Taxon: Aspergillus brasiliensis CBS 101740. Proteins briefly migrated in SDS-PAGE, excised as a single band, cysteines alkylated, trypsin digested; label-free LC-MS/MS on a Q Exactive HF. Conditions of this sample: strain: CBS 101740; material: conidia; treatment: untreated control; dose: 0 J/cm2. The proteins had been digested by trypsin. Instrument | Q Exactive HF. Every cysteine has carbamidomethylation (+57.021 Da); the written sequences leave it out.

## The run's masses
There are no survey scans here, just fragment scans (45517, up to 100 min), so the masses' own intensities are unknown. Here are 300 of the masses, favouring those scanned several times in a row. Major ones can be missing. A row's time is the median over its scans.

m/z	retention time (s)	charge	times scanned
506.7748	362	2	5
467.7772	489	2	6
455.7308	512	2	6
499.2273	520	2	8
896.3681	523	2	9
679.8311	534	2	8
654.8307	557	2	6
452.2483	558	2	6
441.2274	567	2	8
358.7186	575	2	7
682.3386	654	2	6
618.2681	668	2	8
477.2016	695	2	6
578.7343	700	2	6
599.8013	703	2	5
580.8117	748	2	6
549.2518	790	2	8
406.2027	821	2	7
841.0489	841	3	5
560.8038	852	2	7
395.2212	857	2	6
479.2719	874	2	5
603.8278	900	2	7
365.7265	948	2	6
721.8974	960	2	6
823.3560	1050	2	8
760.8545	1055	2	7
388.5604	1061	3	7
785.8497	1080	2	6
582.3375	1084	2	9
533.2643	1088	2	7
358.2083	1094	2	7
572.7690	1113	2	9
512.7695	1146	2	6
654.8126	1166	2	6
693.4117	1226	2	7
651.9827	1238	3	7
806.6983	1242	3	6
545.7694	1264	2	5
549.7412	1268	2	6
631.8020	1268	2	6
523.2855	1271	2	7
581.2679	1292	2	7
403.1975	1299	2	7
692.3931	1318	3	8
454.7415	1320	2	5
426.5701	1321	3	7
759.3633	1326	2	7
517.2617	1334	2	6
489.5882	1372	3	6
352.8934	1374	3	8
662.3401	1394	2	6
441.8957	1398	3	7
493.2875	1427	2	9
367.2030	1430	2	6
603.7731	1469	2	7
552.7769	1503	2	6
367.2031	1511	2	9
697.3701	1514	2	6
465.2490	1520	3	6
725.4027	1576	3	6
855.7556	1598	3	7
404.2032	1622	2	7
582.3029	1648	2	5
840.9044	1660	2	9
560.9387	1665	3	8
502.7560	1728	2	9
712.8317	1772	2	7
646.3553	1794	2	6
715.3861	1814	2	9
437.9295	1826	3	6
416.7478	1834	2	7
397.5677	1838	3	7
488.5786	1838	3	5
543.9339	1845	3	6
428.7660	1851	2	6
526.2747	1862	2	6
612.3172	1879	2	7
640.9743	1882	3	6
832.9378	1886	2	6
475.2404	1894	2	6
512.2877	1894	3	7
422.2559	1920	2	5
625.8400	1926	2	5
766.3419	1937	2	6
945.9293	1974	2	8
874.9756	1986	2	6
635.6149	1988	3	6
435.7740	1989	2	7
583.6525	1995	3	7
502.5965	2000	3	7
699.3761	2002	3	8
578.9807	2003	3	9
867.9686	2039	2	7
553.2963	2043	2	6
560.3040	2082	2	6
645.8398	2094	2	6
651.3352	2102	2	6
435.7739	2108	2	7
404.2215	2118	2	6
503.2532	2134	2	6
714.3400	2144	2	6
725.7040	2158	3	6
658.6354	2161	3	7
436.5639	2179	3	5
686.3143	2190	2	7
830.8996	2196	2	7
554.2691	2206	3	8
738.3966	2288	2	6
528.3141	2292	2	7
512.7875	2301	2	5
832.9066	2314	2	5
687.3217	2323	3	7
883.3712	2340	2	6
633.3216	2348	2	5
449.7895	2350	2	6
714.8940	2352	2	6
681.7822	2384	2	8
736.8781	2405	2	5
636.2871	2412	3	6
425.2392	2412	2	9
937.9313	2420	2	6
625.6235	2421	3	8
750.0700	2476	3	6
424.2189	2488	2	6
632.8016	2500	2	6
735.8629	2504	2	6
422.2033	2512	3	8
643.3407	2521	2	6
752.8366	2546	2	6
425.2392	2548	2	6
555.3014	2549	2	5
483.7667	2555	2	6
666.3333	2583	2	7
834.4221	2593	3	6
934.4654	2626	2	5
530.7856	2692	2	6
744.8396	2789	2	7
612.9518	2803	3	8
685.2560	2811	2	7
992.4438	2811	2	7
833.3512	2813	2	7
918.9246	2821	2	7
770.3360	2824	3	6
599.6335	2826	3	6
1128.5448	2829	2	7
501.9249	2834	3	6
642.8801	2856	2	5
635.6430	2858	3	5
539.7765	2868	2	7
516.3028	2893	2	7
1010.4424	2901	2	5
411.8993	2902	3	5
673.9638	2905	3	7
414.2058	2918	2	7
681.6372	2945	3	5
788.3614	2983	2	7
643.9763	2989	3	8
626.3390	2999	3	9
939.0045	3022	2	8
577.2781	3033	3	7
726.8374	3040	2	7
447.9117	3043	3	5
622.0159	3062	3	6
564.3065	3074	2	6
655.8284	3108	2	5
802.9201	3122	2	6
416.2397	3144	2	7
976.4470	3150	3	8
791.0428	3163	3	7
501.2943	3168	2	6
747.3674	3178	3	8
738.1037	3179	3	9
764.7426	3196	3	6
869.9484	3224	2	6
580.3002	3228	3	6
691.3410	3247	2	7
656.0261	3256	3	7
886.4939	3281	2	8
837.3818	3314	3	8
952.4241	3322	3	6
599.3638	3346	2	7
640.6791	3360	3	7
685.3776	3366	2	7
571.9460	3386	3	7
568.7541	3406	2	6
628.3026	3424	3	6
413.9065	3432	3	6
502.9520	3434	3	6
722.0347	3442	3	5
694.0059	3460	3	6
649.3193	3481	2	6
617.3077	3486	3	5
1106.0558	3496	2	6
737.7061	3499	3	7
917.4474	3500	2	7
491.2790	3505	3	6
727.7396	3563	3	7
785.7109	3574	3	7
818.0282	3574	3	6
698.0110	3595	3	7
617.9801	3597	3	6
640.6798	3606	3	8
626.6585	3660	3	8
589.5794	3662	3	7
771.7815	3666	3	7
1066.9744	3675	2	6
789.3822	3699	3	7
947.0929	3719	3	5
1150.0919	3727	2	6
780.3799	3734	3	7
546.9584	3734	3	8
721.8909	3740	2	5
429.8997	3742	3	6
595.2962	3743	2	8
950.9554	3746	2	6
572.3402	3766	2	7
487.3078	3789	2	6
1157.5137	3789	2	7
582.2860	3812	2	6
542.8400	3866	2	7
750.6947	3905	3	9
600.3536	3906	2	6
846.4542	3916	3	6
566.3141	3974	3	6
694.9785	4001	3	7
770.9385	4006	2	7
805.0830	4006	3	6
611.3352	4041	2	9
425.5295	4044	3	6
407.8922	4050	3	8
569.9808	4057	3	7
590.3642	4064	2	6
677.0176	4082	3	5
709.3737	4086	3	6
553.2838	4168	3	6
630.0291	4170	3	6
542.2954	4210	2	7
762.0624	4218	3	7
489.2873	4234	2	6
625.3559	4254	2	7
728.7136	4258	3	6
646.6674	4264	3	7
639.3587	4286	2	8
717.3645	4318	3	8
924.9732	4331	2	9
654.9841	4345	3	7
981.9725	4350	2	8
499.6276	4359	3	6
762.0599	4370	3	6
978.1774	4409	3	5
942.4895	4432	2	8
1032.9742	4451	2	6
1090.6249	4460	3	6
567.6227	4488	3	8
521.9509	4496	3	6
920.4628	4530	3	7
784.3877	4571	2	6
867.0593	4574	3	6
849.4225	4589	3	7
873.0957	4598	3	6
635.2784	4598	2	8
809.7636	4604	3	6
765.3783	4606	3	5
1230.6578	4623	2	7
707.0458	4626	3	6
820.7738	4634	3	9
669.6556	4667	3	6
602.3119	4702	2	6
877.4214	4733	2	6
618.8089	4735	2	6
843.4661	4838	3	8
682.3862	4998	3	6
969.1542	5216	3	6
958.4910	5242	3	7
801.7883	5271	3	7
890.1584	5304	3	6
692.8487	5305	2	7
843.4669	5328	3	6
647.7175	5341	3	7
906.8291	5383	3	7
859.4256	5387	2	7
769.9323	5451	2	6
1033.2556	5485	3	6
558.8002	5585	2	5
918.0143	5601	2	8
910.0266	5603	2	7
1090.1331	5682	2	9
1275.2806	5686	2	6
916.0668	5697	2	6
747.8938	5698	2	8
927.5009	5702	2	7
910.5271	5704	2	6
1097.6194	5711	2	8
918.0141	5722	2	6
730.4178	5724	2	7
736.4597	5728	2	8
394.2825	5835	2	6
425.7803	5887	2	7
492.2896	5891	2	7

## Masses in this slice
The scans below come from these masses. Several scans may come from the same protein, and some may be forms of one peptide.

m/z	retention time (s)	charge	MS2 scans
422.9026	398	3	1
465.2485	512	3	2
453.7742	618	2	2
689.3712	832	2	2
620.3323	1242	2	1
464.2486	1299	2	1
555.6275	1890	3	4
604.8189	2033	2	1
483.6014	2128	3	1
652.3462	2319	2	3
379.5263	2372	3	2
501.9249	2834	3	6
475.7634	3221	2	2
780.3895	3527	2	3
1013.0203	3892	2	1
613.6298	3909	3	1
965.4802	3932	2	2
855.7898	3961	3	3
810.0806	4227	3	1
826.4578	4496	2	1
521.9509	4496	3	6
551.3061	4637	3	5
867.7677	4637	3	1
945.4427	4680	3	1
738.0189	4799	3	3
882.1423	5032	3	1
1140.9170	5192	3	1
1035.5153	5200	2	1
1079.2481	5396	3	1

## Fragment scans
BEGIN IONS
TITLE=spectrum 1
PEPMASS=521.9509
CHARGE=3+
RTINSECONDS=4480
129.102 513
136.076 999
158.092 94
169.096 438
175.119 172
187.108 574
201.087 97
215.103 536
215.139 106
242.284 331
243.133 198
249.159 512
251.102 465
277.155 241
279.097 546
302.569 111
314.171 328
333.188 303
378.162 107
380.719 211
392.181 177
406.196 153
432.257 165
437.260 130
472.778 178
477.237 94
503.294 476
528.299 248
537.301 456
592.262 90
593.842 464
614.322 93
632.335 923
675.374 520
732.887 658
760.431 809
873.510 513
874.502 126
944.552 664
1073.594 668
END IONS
Fragment matches: 136.08 [immonium Y], 158.09 [y1-NH3], 175.12 [y1], 187.11 [a2], 201.09 [EA internal], 215.10 [b2], 215.14 [LE-CO internal], 243.13 [LE internal], 249.16 [YL-CO internal], 251.10 [DY-CO internal], 277.16 [YL internal], 279.10 [DY internal], 314.17 [LEA internal], 333.19 [y3], 378.16 [b3], 380.72 [y7++], 392.18 [DYL internal], 406.20 [YLE internal], 432.26 [y4], 437.26 [y8++], 472.78 [y9++], 477.24 [YLEA internal], 503.29 [y5], 528.30 [y10-H2O++], 537.30 [y10++], 593.84 [y11++], 614.32 [y6-H2O], 632.34 [y6], 675.37 [y12++], 732.89 [y13++], 760.43 [y7], 873.51 [y8], 944.55 [y9], 1073.59 [y10]
Assignment: VDYLEALKEAVGTR [near certain, 99%]
Source protein: Peptidase metallopeptidase domain-containing protein (ASPBRDRAFT_36076, A0A1L9UZ32)

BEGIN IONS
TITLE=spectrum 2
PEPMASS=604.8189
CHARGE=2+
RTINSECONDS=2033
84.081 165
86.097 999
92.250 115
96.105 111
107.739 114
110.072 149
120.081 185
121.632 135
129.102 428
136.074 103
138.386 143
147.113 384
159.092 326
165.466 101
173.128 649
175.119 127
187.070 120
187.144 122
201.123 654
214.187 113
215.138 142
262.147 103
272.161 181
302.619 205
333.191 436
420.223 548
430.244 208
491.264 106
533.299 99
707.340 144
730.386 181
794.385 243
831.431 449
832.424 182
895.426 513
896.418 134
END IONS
Fragment matches: 86.10 [immonium L/I], 173.13 [a2], 175.12 [y1], 187.14 [IT-CO internal], 201.12 [b2], 215.14 [IT internal], 262.15 [y2], 272.16 [LAS internal], 333.19 [y3], 707.34 [y6], 730.39 [y7-CH4SO], 794.39 [y7], 831.43 [y8-CH4SO], 895.43 [y8]
Assignment: SLITSNM[+15.9949]LASR [near certain, 99%]
Source protein: PCI domain-containing protein (ASPBRDRAFT_190948, A0A1L9V1I8)

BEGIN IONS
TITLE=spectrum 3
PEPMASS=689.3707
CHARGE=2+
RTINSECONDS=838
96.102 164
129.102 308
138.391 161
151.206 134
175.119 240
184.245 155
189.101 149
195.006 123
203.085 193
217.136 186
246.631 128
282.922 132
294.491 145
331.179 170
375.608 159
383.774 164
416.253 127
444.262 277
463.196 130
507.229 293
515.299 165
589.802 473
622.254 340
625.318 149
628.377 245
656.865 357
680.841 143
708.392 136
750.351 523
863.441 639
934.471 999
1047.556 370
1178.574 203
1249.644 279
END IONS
Fragment matches: none made
Assignment: no reliable match

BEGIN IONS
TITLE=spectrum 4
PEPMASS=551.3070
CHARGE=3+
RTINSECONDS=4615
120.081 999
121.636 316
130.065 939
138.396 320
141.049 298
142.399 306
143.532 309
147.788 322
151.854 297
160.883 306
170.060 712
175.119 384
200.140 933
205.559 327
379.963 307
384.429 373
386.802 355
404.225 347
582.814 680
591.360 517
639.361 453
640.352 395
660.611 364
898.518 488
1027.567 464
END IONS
Fragment matches: 120.08 [immonium F], 175.12 [y1], 200.14 [a2], 582.81 [y10++], 591.36 [y5], 639.36 [y11++], 898.52 [y8], 1027.57 [y9]
Assignment: NIFLHELGHVLGFR [very likely, 90%]
Source protein: Peptidase metallopeptidase domain-containing protein (ASPBRDRAFT_36076, A0A1L9UZ32)

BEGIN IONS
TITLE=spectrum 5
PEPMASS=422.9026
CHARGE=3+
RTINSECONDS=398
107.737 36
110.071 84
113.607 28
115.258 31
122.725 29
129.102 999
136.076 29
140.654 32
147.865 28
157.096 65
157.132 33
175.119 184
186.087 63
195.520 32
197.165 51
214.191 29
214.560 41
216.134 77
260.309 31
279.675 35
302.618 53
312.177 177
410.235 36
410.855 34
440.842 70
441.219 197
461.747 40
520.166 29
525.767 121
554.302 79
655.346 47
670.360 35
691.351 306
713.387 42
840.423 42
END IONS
Fragment matches: 110.07 [immonium H], 175.12 [y1], 214.19 [a2], 312.18 [y2], 410.24 [b4-NH3], 441.22 [y3], 554.30 [y4], 655.35 [y5], 713.39 [b7], 840.42 [y7]
Assignment: KIGQANTLEHR [near certain, 99%]
Source protein: Inorganic pyrophosphatase (ASPBRDRAFT_117387, A0A1L9UVQ2)

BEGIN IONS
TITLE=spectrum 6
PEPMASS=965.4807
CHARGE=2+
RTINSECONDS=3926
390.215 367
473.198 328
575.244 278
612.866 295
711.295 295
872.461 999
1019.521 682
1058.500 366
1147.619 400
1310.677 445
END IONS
Fragment matches: 390.22 [y3], 473.20 [b5], 872.46 [y8], 1019.52 [y9], 1058.50 [b9], 1147.62 [y10], 1310.68 [y11]
Assignment: DSAQAFYKFPGSQLGWK [very likely, 90%]
Source protein: Peptidase metallopeptidase domain-containing protein (ASPBRDRAFT_36076, A0A1L9UZ32)

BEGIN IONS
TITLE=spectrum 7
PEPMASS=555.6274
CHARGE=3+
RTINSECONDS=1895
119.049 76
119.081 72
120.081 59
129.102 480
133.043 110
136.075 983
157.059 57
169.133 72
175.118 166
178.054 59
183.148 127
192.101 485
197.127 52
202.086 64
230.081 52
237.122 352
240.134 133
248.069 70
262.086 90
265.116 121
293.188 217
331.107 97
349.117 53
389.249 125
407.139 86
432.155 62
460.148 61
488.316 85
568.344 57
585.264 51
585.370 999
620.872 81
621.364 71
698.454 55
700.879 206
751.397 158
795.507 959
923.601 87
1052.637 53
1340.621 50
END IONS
Fragment matches: 133.04 [immonium C(cam)], 136.08 [immonium Y], 169.13 [PV-CO internal], 175.12 [y1], 197.13 [PV internal], 237.12 [a2], 248.07 [CS internal], 262.09 [TC internal], 265.12 [b2], 293.19 [y5++], 331.11 [TCS-H2O internal], 349.12 [TCS internal], 389.25 [y3], 407.14 [b3-H2O], 488.32 [y4], 568.34 [y5-NH3], 585.37 [y5], 620.87 [y11++], 698.45 [y6], 700.88 [y12++], 751.40 [y13++], 795.51 [y7], 923.60 [y8], 1052.64 [y9]
Assignment: YTCSTEKPIPVTIR [near certain, 99%]
Source protein: Peptidase metallopeptidase domain-containing protein (ASPBRDRAFT_36076, A0A1L9UZ32)

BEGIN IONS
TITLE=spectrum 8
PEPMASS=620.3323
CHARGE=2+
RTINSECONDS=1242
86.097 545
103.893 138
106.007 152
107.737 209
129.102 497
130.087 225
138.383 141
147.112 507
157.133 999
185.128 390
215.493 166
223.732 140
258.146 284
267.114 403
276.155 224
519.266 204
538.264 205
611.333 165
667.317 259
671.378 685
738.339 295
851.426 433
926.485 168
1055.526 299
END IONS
Fragment matches: 86.10 [immonium L/I], 129.10 [y1-H2O], 130.09 [y1-NH3], 147.11 [y1], 157.13 [a2], 185.13 [b2], 258.15 [y2-H2O], 276.16 [y2], 519.27 [y9-H2O++], 538.26 [b5], 611.33 [parent-H2O++], 738.34 [b7], 851.43 [b8], 926.49 [y8], 1055.53 [y9]
Assignment: AIESHEALLEK [near certain, 99%]
Source protein: PCI domain-containing protein (ASPBRDRAFT_190948, A0A1L9V1I8)

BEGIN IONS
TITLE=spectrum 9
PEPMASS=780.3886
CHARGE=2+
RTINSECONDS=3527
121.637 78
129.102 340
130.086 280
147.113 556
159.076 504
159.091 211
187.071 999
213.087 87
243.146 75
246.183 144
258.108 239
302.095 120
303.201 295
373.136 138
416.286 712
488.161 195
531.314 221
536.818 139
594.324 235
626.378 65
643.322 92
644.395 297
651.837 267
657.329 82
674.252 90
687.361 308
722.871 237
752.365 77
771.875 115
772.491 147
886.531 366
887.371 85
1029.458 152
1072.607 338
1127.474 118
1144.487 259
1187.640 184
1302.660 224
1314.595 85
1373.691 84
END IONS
Fragment matches: 129.10 [y1-H2O], 130.09 [y1-NH3], 147.11 [y1], 159.08 [a2], 159.09 [immonium W], 187.07 [b2], 243.15 [NK internal], 246.18 [y2], 258.11 [b3], 302.10 [ADD internal], 303.20 [y3], 373.14 [b4], 416.29 [y4], 488.16 [b5], 531.31 [y5], 536.82 [y9++], 594.32 [y10++], 626.38 [y6-H2O], 643.32 [y11-NH3++], 644.40 [y6], 651.84 [y11++], 674.25 [b6], 687.36 [y12++], 722.87 [y13++], 771.88 [parent-NH3++], 772.49 [y7], 886.53 [y8], 1029.46 [b9], 1072.61 [y9], 1127.47 [b10-NH3], 1144.49 [b10], 1187.64 [y10], 1302.66 [y11], 1314.60 [b12], 1373.69 [y12]
Assignment: DAADDWNKLDLGVK [near certain, 99%]
Source protein: Peptidase metallopeptidase domain-containing protein (ASPBRDRAFT_36076, A0A1L9UZ32)

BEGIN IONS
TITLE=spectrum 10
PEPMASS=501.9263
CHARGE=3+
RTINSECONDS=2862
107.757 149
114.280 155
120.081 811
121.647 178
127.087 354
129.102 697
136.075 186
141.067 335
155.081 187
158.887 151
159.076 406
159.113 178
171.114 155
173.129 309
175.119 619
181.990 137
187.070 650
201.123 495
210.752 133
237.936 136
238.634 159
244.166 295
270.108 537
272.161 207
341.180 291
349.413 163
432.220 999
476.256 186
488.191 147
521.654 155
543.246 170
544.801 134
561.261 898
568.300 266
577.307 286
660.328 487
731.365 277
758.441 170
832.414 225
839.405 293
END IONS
Fragment matches: 159.08 [a2], 175.12 [y1], 187.07 [b2], 272.16 [a3], 432.22 [y4], 543.25 [y5-H2O], 561.26 [y5], 660.33 [y6], 731.37 [y7], 832.41 [y8]
Assignment: GEISIATTAVEGAER [near certain, 99%]
Source protein: Inorganic pyrophosphatase (ASPBRDRAFT_117387, A0A1L9UVQ2)

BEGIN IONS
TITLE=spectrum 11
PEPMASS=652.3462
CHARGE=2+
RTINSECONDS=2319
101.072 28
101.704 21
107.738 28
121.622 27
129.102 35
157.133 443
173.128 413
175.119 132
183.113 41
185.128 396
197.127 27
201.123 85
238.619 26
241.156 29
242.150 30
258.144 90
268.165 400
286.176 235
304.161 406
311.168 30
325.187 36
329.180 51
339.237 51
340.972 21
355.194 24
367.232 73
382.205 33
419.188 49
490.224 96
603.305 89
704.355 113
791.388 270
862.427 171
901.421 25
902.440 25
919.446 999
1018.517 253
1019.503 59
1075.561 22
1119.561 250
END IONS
Fragment matches: 157.13 [a2], 173.13 [TV-CO internal], 175.12 [y1], 183.11 [TV-H2O internal], 185.13 [b2], 201.12 [TV internal], 258.14 [TVG internal], 268.17 [b3-H2O], 286.18 [b3], 304.16 [y2], 329.18 [TVGA internal], 367.23 [b4-H2O], 419.19 [y3], 490.22 [y4], 603.31 [y5], 704.36 [y6], 791.39 [y7], 862.43 [y8], 919.45 [y9], 1018.52 [y10], 1119.56 [y11]
Assignment: AITVGASTLADER [near certain, 99%]
Source protein: Peptidase S8/S53 domain-containing protein (ASPBRDRAFT_54314, A0A1L9ULD7)

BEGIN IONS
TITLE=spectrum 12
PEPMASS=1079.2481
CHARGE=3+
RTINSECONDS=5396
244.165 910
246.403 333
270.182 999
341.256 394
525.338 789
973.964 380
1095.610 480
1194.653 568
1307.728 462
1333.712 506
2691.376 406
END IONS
Fragment matches: 244.17 [y2], 270.18 [b3], 341.26 [KVI internal], 525.34 [y5], 1095.61 [y10], 1194.65 [y11]
Assignment: VLGVMALLDEEETDWKVIVIDINDPLAPK [toss-up, 60%]
Source protein: Inorganic pyrophosphatase (ASPBRDRAFT_117387, A0A1L9UVQ2), if the peptide is right

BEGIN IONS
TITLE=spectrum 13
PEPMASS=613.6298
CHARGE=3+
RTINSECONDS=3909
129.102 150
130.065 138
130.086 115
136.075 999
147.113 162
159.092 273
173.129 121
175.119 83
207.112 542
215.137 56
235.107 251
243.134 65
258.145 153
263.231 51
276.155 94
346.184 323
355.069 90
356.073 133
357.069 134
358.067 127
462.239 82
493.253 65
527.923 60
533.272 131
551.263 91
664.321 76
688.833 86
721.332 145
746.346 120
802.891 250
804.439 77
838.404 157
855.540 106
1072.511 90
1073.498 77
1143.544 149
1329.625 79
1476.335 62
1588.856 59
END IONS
Fragment matches: 129.10 [y1-H2O], 130.09 [y1-NH3], 136.08 [immonium Y], 147.11 [y1], 159.09 [immonium W], 207.11 [a2], 235.11 [b2], 258.15 [y2-H2O], 276.16 [y2], 462.24 [y3], 533.27 [y4], 688.83 [y11++], 746.35 [y12++], 802.89 [y13++], 838.40 [y14++]
Assignment: YALDVIRECADAWEK [near certain, 99%]
Source protein: Inorganic pyrophosphatase (ASPBRDRAFT_117387, A0A1L9UVQ2)

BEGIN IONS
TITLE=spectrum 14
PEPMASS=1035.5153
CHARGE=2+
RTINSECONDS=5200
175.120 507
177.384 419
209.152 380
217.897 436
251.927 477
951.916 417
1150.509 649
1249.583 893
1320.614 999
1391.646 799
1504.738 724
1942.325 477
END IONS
Fragment matches: 175.12 [y1], 1150.51 [y9], 1249.58 [y10], 1320.61 [y11], 1391.65 [y12], 1504.74 [y13]
Assignment: TFFVALAAVEDNFLNQDR [very likely, 90%]
Source protein: PCI domain-containing protein (ASPBRDRAFT_190948, A0A1L9V1I8)

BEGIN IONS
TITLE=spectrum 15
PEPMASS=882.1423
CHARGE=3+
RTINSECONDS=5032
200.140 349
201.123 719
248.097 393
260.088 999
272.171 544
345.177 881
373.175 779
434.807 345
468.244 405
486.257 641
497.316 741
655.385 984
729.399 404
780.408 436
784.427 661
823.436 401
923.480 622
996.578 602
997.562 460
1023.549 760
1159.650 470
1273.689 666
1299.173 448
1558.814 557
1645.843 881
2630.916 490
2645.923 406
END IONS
Fragment matches: 201.12 [IS internal], 260.09 [b3], 272.17 [y2], 345.18 [a4], 373.18 [b4], 468.24 [b5-H2O], 486.26 [b5], 497.32 [y4], 655.39 [y6], 784.43 [y7], 823.44 [y15++], 923.48 [y17++], 996.58 [y9], 1023.55 [y19++], 1159.65 [y10], 1273.69 [y11], 1558.81 [y14], 1645.84 [y15]
Assignment: SDGLLISLSLSGDLNYLVEGTPKPR [near certain, 99%]
Source protein: Integral membrane bound transporter domain-containing protein (ASPBRDRAFT_117004, A0A1L9UUZ8)

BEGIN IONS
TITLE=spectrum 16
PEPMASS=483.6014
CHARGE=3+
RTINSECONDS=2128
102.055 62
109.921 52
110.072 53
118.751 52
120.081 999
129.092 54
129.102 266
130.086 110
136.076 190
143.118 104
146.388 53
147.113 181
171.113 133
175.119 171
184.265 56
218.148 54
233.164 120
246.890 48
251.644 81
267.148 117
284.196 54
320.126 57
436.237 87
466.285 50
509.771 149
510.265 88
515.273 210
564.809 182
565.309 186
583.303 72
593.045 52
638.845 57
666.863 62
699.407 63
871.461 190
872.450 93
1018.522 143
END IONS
Fragment matches: 110.07 [immonium H], 120.08 [immonium F], 129.10 [y1-H2O], 130.09 [y1-NH3], 143.12 [a2], 147.11 [y1], 171.11 [b2], 284.20 [b3], 320.13 [FGD internal], 436.24 [y8++], 509.77 [y9++], 583.30 [y10++], 699.41 [y6], 871.46 [y8], 1018.52 [y9]
Assignment: IGLFFGDTHSVKK [near certain, 99%]
Source protein: PCI domain-containing protein (ASPBRDRAFT_190948, A0A1L9V1I8)

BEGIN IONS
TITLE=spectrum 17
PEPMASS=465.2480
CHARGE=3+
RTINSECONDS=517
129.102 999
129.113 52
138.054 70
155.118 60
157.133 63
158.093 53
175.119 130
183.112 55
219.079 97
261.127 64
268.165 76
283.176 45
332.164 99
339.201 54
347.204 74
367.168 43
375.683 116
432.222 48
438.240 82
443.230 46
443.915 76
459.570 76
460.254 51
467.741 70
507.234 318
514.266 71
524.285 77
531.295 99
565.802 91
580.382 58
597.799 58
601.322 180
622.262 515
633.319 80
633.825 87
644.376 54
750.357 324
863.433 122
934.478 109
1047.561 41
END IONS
Fragment matches: none made
Assignment: unassigned

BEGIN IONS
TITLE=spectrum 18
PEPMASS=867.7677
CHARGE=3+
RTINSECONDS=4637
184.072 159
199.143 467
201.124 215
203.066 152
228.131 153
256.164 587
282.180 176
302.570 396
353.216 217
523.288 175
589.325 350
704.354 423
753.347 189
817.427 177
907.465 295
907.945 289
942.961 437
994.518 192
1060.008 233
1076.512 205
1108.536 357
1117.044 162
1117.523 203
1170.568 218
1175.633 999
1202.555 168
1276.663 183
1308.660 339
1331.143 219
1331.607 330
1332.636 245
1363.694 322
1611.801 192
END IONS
Fragment matches: 199.14 [b2], 201.12 [y2-NH3], 256.16 [b3], 907.47 [y16++], 942.96 [y17++], 1060.01 [y19++], 1108.54 [y9], 1117.04 [y20++], 1308.66 [y11], 1611.80 [y14]
Assignment: VVGLNSM[+15.9949]ASDFGVTVDYLDRDLAK [very likely, 90%]
Source protein: PCI domain-containing protein (ASPBRDRAFT_190948, A0A1L9V1I8)

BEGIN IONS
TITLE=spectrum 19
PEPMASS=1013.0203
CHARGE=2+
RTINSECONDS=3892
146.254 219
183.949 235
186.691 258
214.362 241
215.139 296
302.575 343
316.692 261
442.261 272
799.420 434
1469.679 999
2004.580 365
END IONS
Fragment matches: 215.14 [b2], 442.26 [b4], 799.42 [y7], 1469.68 [y14]
Assignment: ITINIPSAEGNDPVEVEAR as its M+1 isotope [toss-up, 60%]
Source protein: Hsp90 chaperone protein kinase-targeting subunit (ASPBRDRAFT_127201, A0A1L9UGQ1), if the peptide is right

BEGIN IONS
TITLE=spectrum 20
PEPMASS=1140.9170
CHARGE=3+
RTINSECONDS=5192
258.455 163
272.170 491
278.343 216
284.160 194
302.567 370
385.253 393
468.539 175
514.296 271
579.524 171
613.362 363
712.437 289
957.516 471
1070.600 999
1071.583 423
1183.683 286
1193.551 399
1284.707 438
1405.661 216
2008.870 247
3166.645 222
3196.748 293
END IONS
Fragment matches: 272.17 [y2], 284.16 [PVS internal], 385.25 [y3], 514.30 [y4], 613.36 [y5], 712.44 [y6], 957.52 [y8], 1070.60 [y9], 1183.68 [y10], 1193.55 [b11]
Assignment: DGQPVSPFHDIPLYANEQQTILNMVVEIPR [very likely, 90%]
Source protein: Inorganic pyrophosphatase (ASPBRDRAFT_117387, A0A1L9UVQ2)

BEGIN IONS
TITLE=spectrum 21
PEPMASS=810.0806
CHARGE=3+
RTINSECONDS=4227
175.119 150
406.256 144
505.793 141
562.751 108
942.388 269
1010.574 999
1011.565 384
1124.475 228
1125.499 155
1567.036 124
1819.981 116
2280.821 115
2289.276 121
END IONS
Fragment matches: 175.12 [y1], 505.79 [y9++], 562.75 [b10-H2O++], 942.39 [b8], 1010.57 [y9], 1125.50 [b10-NH3]
Assignment: HLQDEGFDVTYLPVQNNGLIR [toss-up, 60%]
Source protein: cysteine desulfurase (ASPBRDRAFT_280138, A0A1L9UCV0), if the peptide is right

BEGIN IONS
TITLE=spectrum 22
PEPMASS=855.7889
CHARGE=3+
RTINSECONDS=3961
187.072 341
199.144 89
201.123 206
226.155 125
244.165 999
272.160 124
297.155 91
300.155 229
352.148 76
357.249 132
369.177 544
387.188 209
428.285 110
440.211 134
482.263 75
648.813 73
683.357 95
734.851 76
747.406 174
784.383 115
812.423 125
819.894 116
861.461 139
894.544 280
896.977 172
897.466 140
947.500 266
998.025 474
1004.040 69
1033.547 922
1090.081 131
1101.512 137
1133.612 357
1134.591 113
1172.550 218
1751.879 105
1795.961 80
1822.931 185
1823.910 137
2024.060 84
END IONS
Fragment matches: 187.07 [b2], 201.12 [IS internal], 226.16 [y2-H2O], 244.17 [y2], 272.16 [a3], 297.16 [PAQ internal], 300.16 [b3], 357.25 [y3], 369.18 [b4-H2O], 387.19 [b4], 428.29 [y4], 482.26 [b5-H2O], 747.41 [y15++], 861.46 [y17++], 894.54 [y9], 896.98 [y18++], 947.50 [y19++], 998.03 [y20++], 1033.55 [y21++], 1090.08 [y22++], 1133.61 [y23++]
Assignment: GEISIATTAVEGAERADPAQVAALPK [near certain, 99%]
Source protein: Inorganic pyrophosphatase (ASPBRDRAFT_117387, A0A1L9UVQ2)

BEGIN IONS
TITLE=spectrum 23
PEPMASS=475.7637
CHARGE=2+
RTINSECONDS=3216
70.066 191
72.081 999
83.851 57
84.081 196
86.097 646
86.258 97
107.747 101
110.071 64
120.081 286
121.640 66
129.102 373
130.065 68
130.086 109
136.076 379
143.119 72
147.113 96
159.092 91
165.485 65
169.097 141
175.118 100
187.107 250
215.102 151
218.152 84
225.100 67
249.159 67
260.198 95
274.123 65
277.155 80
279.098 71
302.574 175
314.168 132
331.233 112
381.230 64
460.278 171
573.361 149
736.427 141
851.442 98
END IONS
Relative to scan 1, this peptide measures about 613.32 Da lighter. Shared peaks include scan 1's b2. Moved by the same mass: scan 1's y7 to 147.11 (y1 here), y8 to 260.20 (y2 here), y9 to 331.23 (y3 here), y10 to 460.28 (y4 here).
Fragment matches: 72.08 [immonium V], 84.08 [immonium K-NH3], 86.10 [immonium L/I], 129.10 [y1-H2O], 130.09 [y1-NH3], 136.08 [immonium Y], 147.11 [y1], 187.11 [a2], 215.10 [b2], 249.16 [YL-CO internal], 260.20 [y2], 277.16 [YL internal], 279.10 [DY internal], 314.17 [LEA internal], 331.23 [y3], 460.28 [y4], 573.36 [y5], 736.43 [y6], 851.44 [y7]
Assignment: VDYLEALK [near certain, 99%]
Source protein: Peptidase metallopeptidase domain-containing protein (ASPBRDRAFT_36076, A0A1L9UZ32)

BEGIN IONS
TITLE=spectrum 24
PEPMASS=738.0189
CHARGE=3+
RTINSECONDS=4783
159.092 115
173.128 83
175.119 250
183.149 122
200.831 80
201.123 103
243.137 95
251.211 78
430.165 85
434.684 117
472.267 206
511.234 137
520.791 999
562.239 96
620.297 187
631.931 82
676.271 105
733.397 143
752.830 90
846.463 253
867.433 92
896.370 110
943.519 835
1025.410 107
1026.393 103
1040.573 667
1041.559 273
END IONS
Fragment matches: 175.12 [y1], 472.27 [y8++], 511.23 [b5-H2O], 520.79 [y9++], 562.24 [PMSVM[+15.9949] internal], 620.30 [y5], 676.27 [b6], 733.40 [y6], 846.46 [y7], 896.37 [b8], 943.52 [y8], 1025.41 [b9], 1040.57 [y9]
Assignment: NPMSVM[+15.9949]GYEFPPLLQTTDR [likely, 80%] or NPM[+15.9949]SVMGYEFPPLLQTTDR [long shot, 15%]
Source protein: Peptidase metallopeptidase domain-containing protein (ASPBRDRAFT_36076, A0A1L9UZ32)

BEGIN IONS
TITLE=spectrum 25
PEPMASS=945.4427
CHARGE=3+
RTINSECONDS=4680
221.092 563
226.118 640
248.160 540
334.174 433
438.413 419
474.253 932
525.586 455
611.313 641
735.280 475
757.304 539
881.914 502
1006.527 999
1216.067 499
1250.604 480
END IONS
Fragment matches: 221.09 [b2], 226.12 [PQ internal], 248.16 [y2], 334.17 [b3], 474.25 [y4], 611.31 [y5], 881.91 [y15++], 1006.53 [y9], 1250.60 [y11]
Assignment: GYLWNYGAFPQTWEDPNAIHPETK [very likely, 90%]
Source protein: Inorganic pyrophosphatase (ASPBRDRAFT_117387, A0A1L9UVQ2)

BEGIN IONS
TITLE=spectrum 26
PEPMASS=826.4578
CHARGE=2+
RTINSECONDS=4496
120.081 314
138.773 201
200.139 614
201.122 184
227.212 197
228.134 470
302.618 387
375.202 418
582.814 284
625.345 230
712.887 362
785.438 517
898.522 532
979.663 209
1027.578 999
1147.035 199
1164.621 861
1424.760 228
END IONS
Fragment matches: 120.08 [immonium F], 200.14 [a2], 228.13 [b2], 375.20 [b3], 582.81 [y10++], 625.35 [b5], 712.89 [y12++], 785.44 [y7], 898.52 [y8], 1164.62 [y10], 1424.76 [y12]
Assignment: NIFLHELGHVLGFR [very likely, 90%]
Source protein: Peptidase metallopeptidase domain-containing protein (ASPBRDRAFT_36076, A0A1L9UZ32)

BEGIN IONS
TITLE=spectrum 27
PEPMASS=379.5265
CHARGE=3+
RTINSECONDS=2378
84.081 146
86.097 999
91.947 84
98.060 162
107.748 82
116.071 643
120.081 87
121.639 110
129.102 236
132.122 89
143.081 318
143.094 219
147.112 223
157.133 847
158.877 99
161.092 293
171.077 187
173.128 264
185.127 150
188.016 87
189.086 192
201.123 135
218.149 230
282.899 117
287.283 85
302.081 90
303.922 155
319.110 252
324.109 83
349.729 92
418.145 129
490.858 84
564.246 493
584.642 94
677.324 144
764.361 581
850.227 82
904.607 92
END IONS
Fragment matches: none made
Assignment: no reliable match

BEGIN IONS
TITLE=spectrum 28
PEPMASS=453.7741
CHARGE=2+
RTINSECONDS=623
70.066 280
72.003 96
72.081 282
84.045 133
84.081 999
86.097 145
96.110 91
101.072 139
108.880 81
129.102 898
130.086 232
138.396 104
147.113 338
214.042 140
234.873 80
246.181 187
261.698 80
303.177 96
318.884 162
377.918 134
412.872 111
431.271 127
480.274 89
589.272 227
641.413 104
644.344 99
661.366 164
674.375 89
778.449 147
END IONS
Fragment matches: 72.08 [immonium V], 84.08 [immonium K-NH3], 86.10 [immonium L/I], 129.10 [y1-H2O], 130.09 [y1-NH3], 147.11 [y1], 246.18 [y2], 644.34 [b6-NH3], 661.37 [b6], 778.45 [y7]
Assignment: KANLYAVK [near certain, 99%]
Source protein: Peptidase S8/S53 domain-containing protein (ASPBRDRAFT_54314, A0A1L9ULD7)

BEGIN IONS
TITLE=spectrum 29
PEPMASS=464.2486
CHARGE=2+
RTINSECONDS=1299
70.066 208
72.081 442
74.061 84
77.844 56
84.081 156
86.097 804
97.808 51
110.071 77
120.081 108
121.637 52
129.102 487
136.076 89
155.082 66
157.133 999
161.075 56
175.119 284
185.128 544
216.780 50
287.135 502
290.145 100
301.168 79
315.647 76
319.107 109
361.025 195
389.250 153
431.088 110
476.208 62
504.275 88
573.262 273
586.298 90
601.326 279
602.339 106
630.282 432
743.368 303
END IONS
Fragment matches: 70.07 [immonium P], 86.10 [immonium L/I], 155.08 [GP internal], 157.13 [a2], 175.12 [y1], 185.13 [b2], 287.14 [y5++], 290.15 [y2], 315.65 [y6++], 476.21 [y4], 573.26 [y5], 630.28 [y6], 743.37 [y7]
Assignment: AILGPGEDR [near certain, 99%]
Source protein: PCI domain-containing protein (ASPBRDRAFT_190948, A0A1L9V1I8)

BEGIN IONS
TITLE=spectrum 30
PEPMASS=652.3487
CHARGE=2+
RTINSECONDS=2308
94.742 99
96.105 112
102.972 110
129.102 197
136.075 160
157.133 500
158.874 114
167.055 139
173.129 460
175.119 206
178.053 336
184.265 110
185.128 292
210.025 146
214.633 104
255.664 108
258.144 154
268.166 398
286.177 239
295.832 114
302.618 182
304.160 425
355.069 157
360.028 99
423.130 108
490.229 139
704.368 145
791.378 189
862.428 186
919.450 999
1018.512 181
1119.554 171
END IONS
The same precursor as scan 11 and at about the same time. Shared peaks include scan 11's y2, y4, y6, y7, y8, y9, y10 and y11.
Fragment matches: 157.13 [a2], 175.12 [y1], 185.13 [b2], 258.14 [TVG internal], 268.17 [b3-H2O], 286.18 [b3], 304.16 [y2], 490.23 [y4], 704.37 [y6], 791.38 [y7], 862.43 [y8], 919.45 [y9], 1018.51 [y10], 1119.55 [y11]
Assignment: AITVGASTLADER [near certain, 99%]
Source protein: Peptidase S8/S53 domain-containing protein (ASPBRDRAFT_54314, A0A1L9ULD7)

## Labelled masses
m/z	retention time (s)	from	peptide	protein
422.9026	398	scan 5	KIGQANTLEHR	Inorganic pyrophosphatase (A0A1L9UVQ2)
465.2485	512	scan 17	no label	-
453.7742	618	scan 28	KANLYAVK	Peptidase S8/S53 domain-containing protein (A0A1L9ULD7)
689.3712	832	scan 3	no label	-
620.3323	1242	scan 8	AIESHEALLEK	PCI domain-containing protein (A0A1L9V1I8)
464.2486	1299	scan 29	AILGPGEDR	PCI domain-containing protein (A0A1L9V1I8)
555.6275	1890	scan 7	YTCSTEKPIPVTIR	Peptidase metallopeptidase domain-containing protein (A0A1L9UZ32)
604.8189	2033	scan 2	SLITSNM[+15.9949]LASR	PCI domain-containing protein (A0A1L9V1I8)
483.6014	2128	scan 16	IGLFFGDTHSVKK	PCI domain-containing protein (A0A1L9V1I8)
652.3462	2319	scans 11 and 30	AITVGASTLADER	Peptidase S8/S53 domain-containing protein (A0A1L9ULD7)
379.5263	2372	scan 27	no label	-
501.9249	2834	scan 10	GEISIATTAVEGAER	Inorganic pyrophosphatase (A0A1L9UVQ2)
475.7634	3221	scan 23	VDYLEALK	Peptidase metallopeptidase domain-containing protein (A0A1L9UZ32)
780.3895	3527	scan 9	DAADDWNKLDLGVK	Peptidase metallopeptidase domain-containing protein (A0A1L9UZ32)
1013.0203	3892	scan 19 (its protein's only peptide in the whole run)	ITINIPSAEGNDPVEVEAR as its M+1 isotope (uncertain)	Hsp90 chaperone protein kinase-targeting subunit (A0A1L9UGQ1), if the peptide is right (rests on one peptide)
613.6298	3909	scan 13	YALDVIRECADAWEK	Inorganic pyrophosphatase (A0A1L9UVQ2)
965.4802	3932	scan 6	DSAQAFYKFPGSQLGWK	Peptidase metallopeptidase domain-containing protein (A0A1L9UZ32)
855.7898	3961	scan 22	GEISIATTAVEGAERADPAQVAALPK	Inorganic pyrophosphatase (A0A1L9UVQ2)
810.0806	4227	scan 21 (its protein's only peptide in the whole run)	HLQDEGFDVTYLPVQNNGLIR (uncertain)	cysteine desulfurase (A0A1L9UCV0), if the peptide is right (rests on one peptide)
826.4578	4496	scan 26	NIFLHELGHVLGFR	Peptidase metallopeptidase domain-containing protein (A0A1L9UZ32)
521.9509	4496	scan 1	VDYLEALKEAVGTR	Peptidase metallopeptidase domain-containing protein (A0A1L9UZ32)
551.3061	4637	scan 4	NIFLHELGHVLGFR	Peptidase metallopeptidase domain-containing protein (A0A1L9UZ32)
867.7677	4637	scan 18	VVGLNSM[+15.9949]ASDFGVTVDYLDRDLAK	PCI domain-containing protein (A0A1L9V1I8)
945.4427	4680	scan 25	GYLWNYGAFPQTWEDPNAIHPETK	Inorganic pyrophosphatase (A0A1L9UVQ2)
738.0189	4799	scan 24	NPMSVM[+15.9949]GYEFPPLLQTTDR (site uncertain)	Peptidase metallopeptidase domain-containing protein (A0A1L9UZ32)
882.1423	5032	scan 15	SDGLLISLSLSGDLNYLVEGTPKPR	Integral membrane bound transporter domain-containing protein (A0A1L9UUZ8)
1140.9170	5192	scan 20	DGQPVSPFHDIPLYANEQQTILNMVVEIPR	Inorganic pyrophosphatase (A0A1L9UVQ2)
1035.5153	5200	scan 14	TFFVALAAVEDNFLNQDR	PCI domain-containing protein (A0A1L9V1I8)
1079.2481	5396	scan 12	VLGVMALLDEEETDWKVIVIDINDPLAPK (uncertain)	Inorganic pyrophosphatase (A0A1L9UVQ2), if the peptide is right

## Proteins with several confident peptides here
- Scans 1, 4, 6, 7, 9, 23, 24 and 26: 7 peptides of Peptidase metallopeptidase domain-containing protein (ASPBRDRAFT_36076, A0A1L9UZ32). These scans cover residues 16-29, 62-75, 127-140, 195-208 and 230-265 of its 284 residues.
- Scans 2, 8, 14, 16, 18 and 29: 6 peptides of PCI domain-containing protein (ASPBRDRAFT_190948, A0A1L9V1I8). These scans cover residues 77-87, 152-162, 179-191, 280-288, 362-379 and 406-429 of its 488 residues.
- Scans 5, 10, 13, 20, 22 and 25: 6 peptides of Inorganic pyrophosphatase (ASPBRDRAFT_117387, A0A1L9UVQ2). These scans cover residues 7-17, 23-52, 89-112, 215-229 and 238-263 of its 287 residues. Scan 12 may belong here too.
- Scans 11, 28 and 30: 2 peptides of Peptidase S8/S53 domain-containing protein (ASPBRDRAFT_54314, A0A1L9ULD7). These scans cover residues 231-238 and 330-342 of its 538 residues.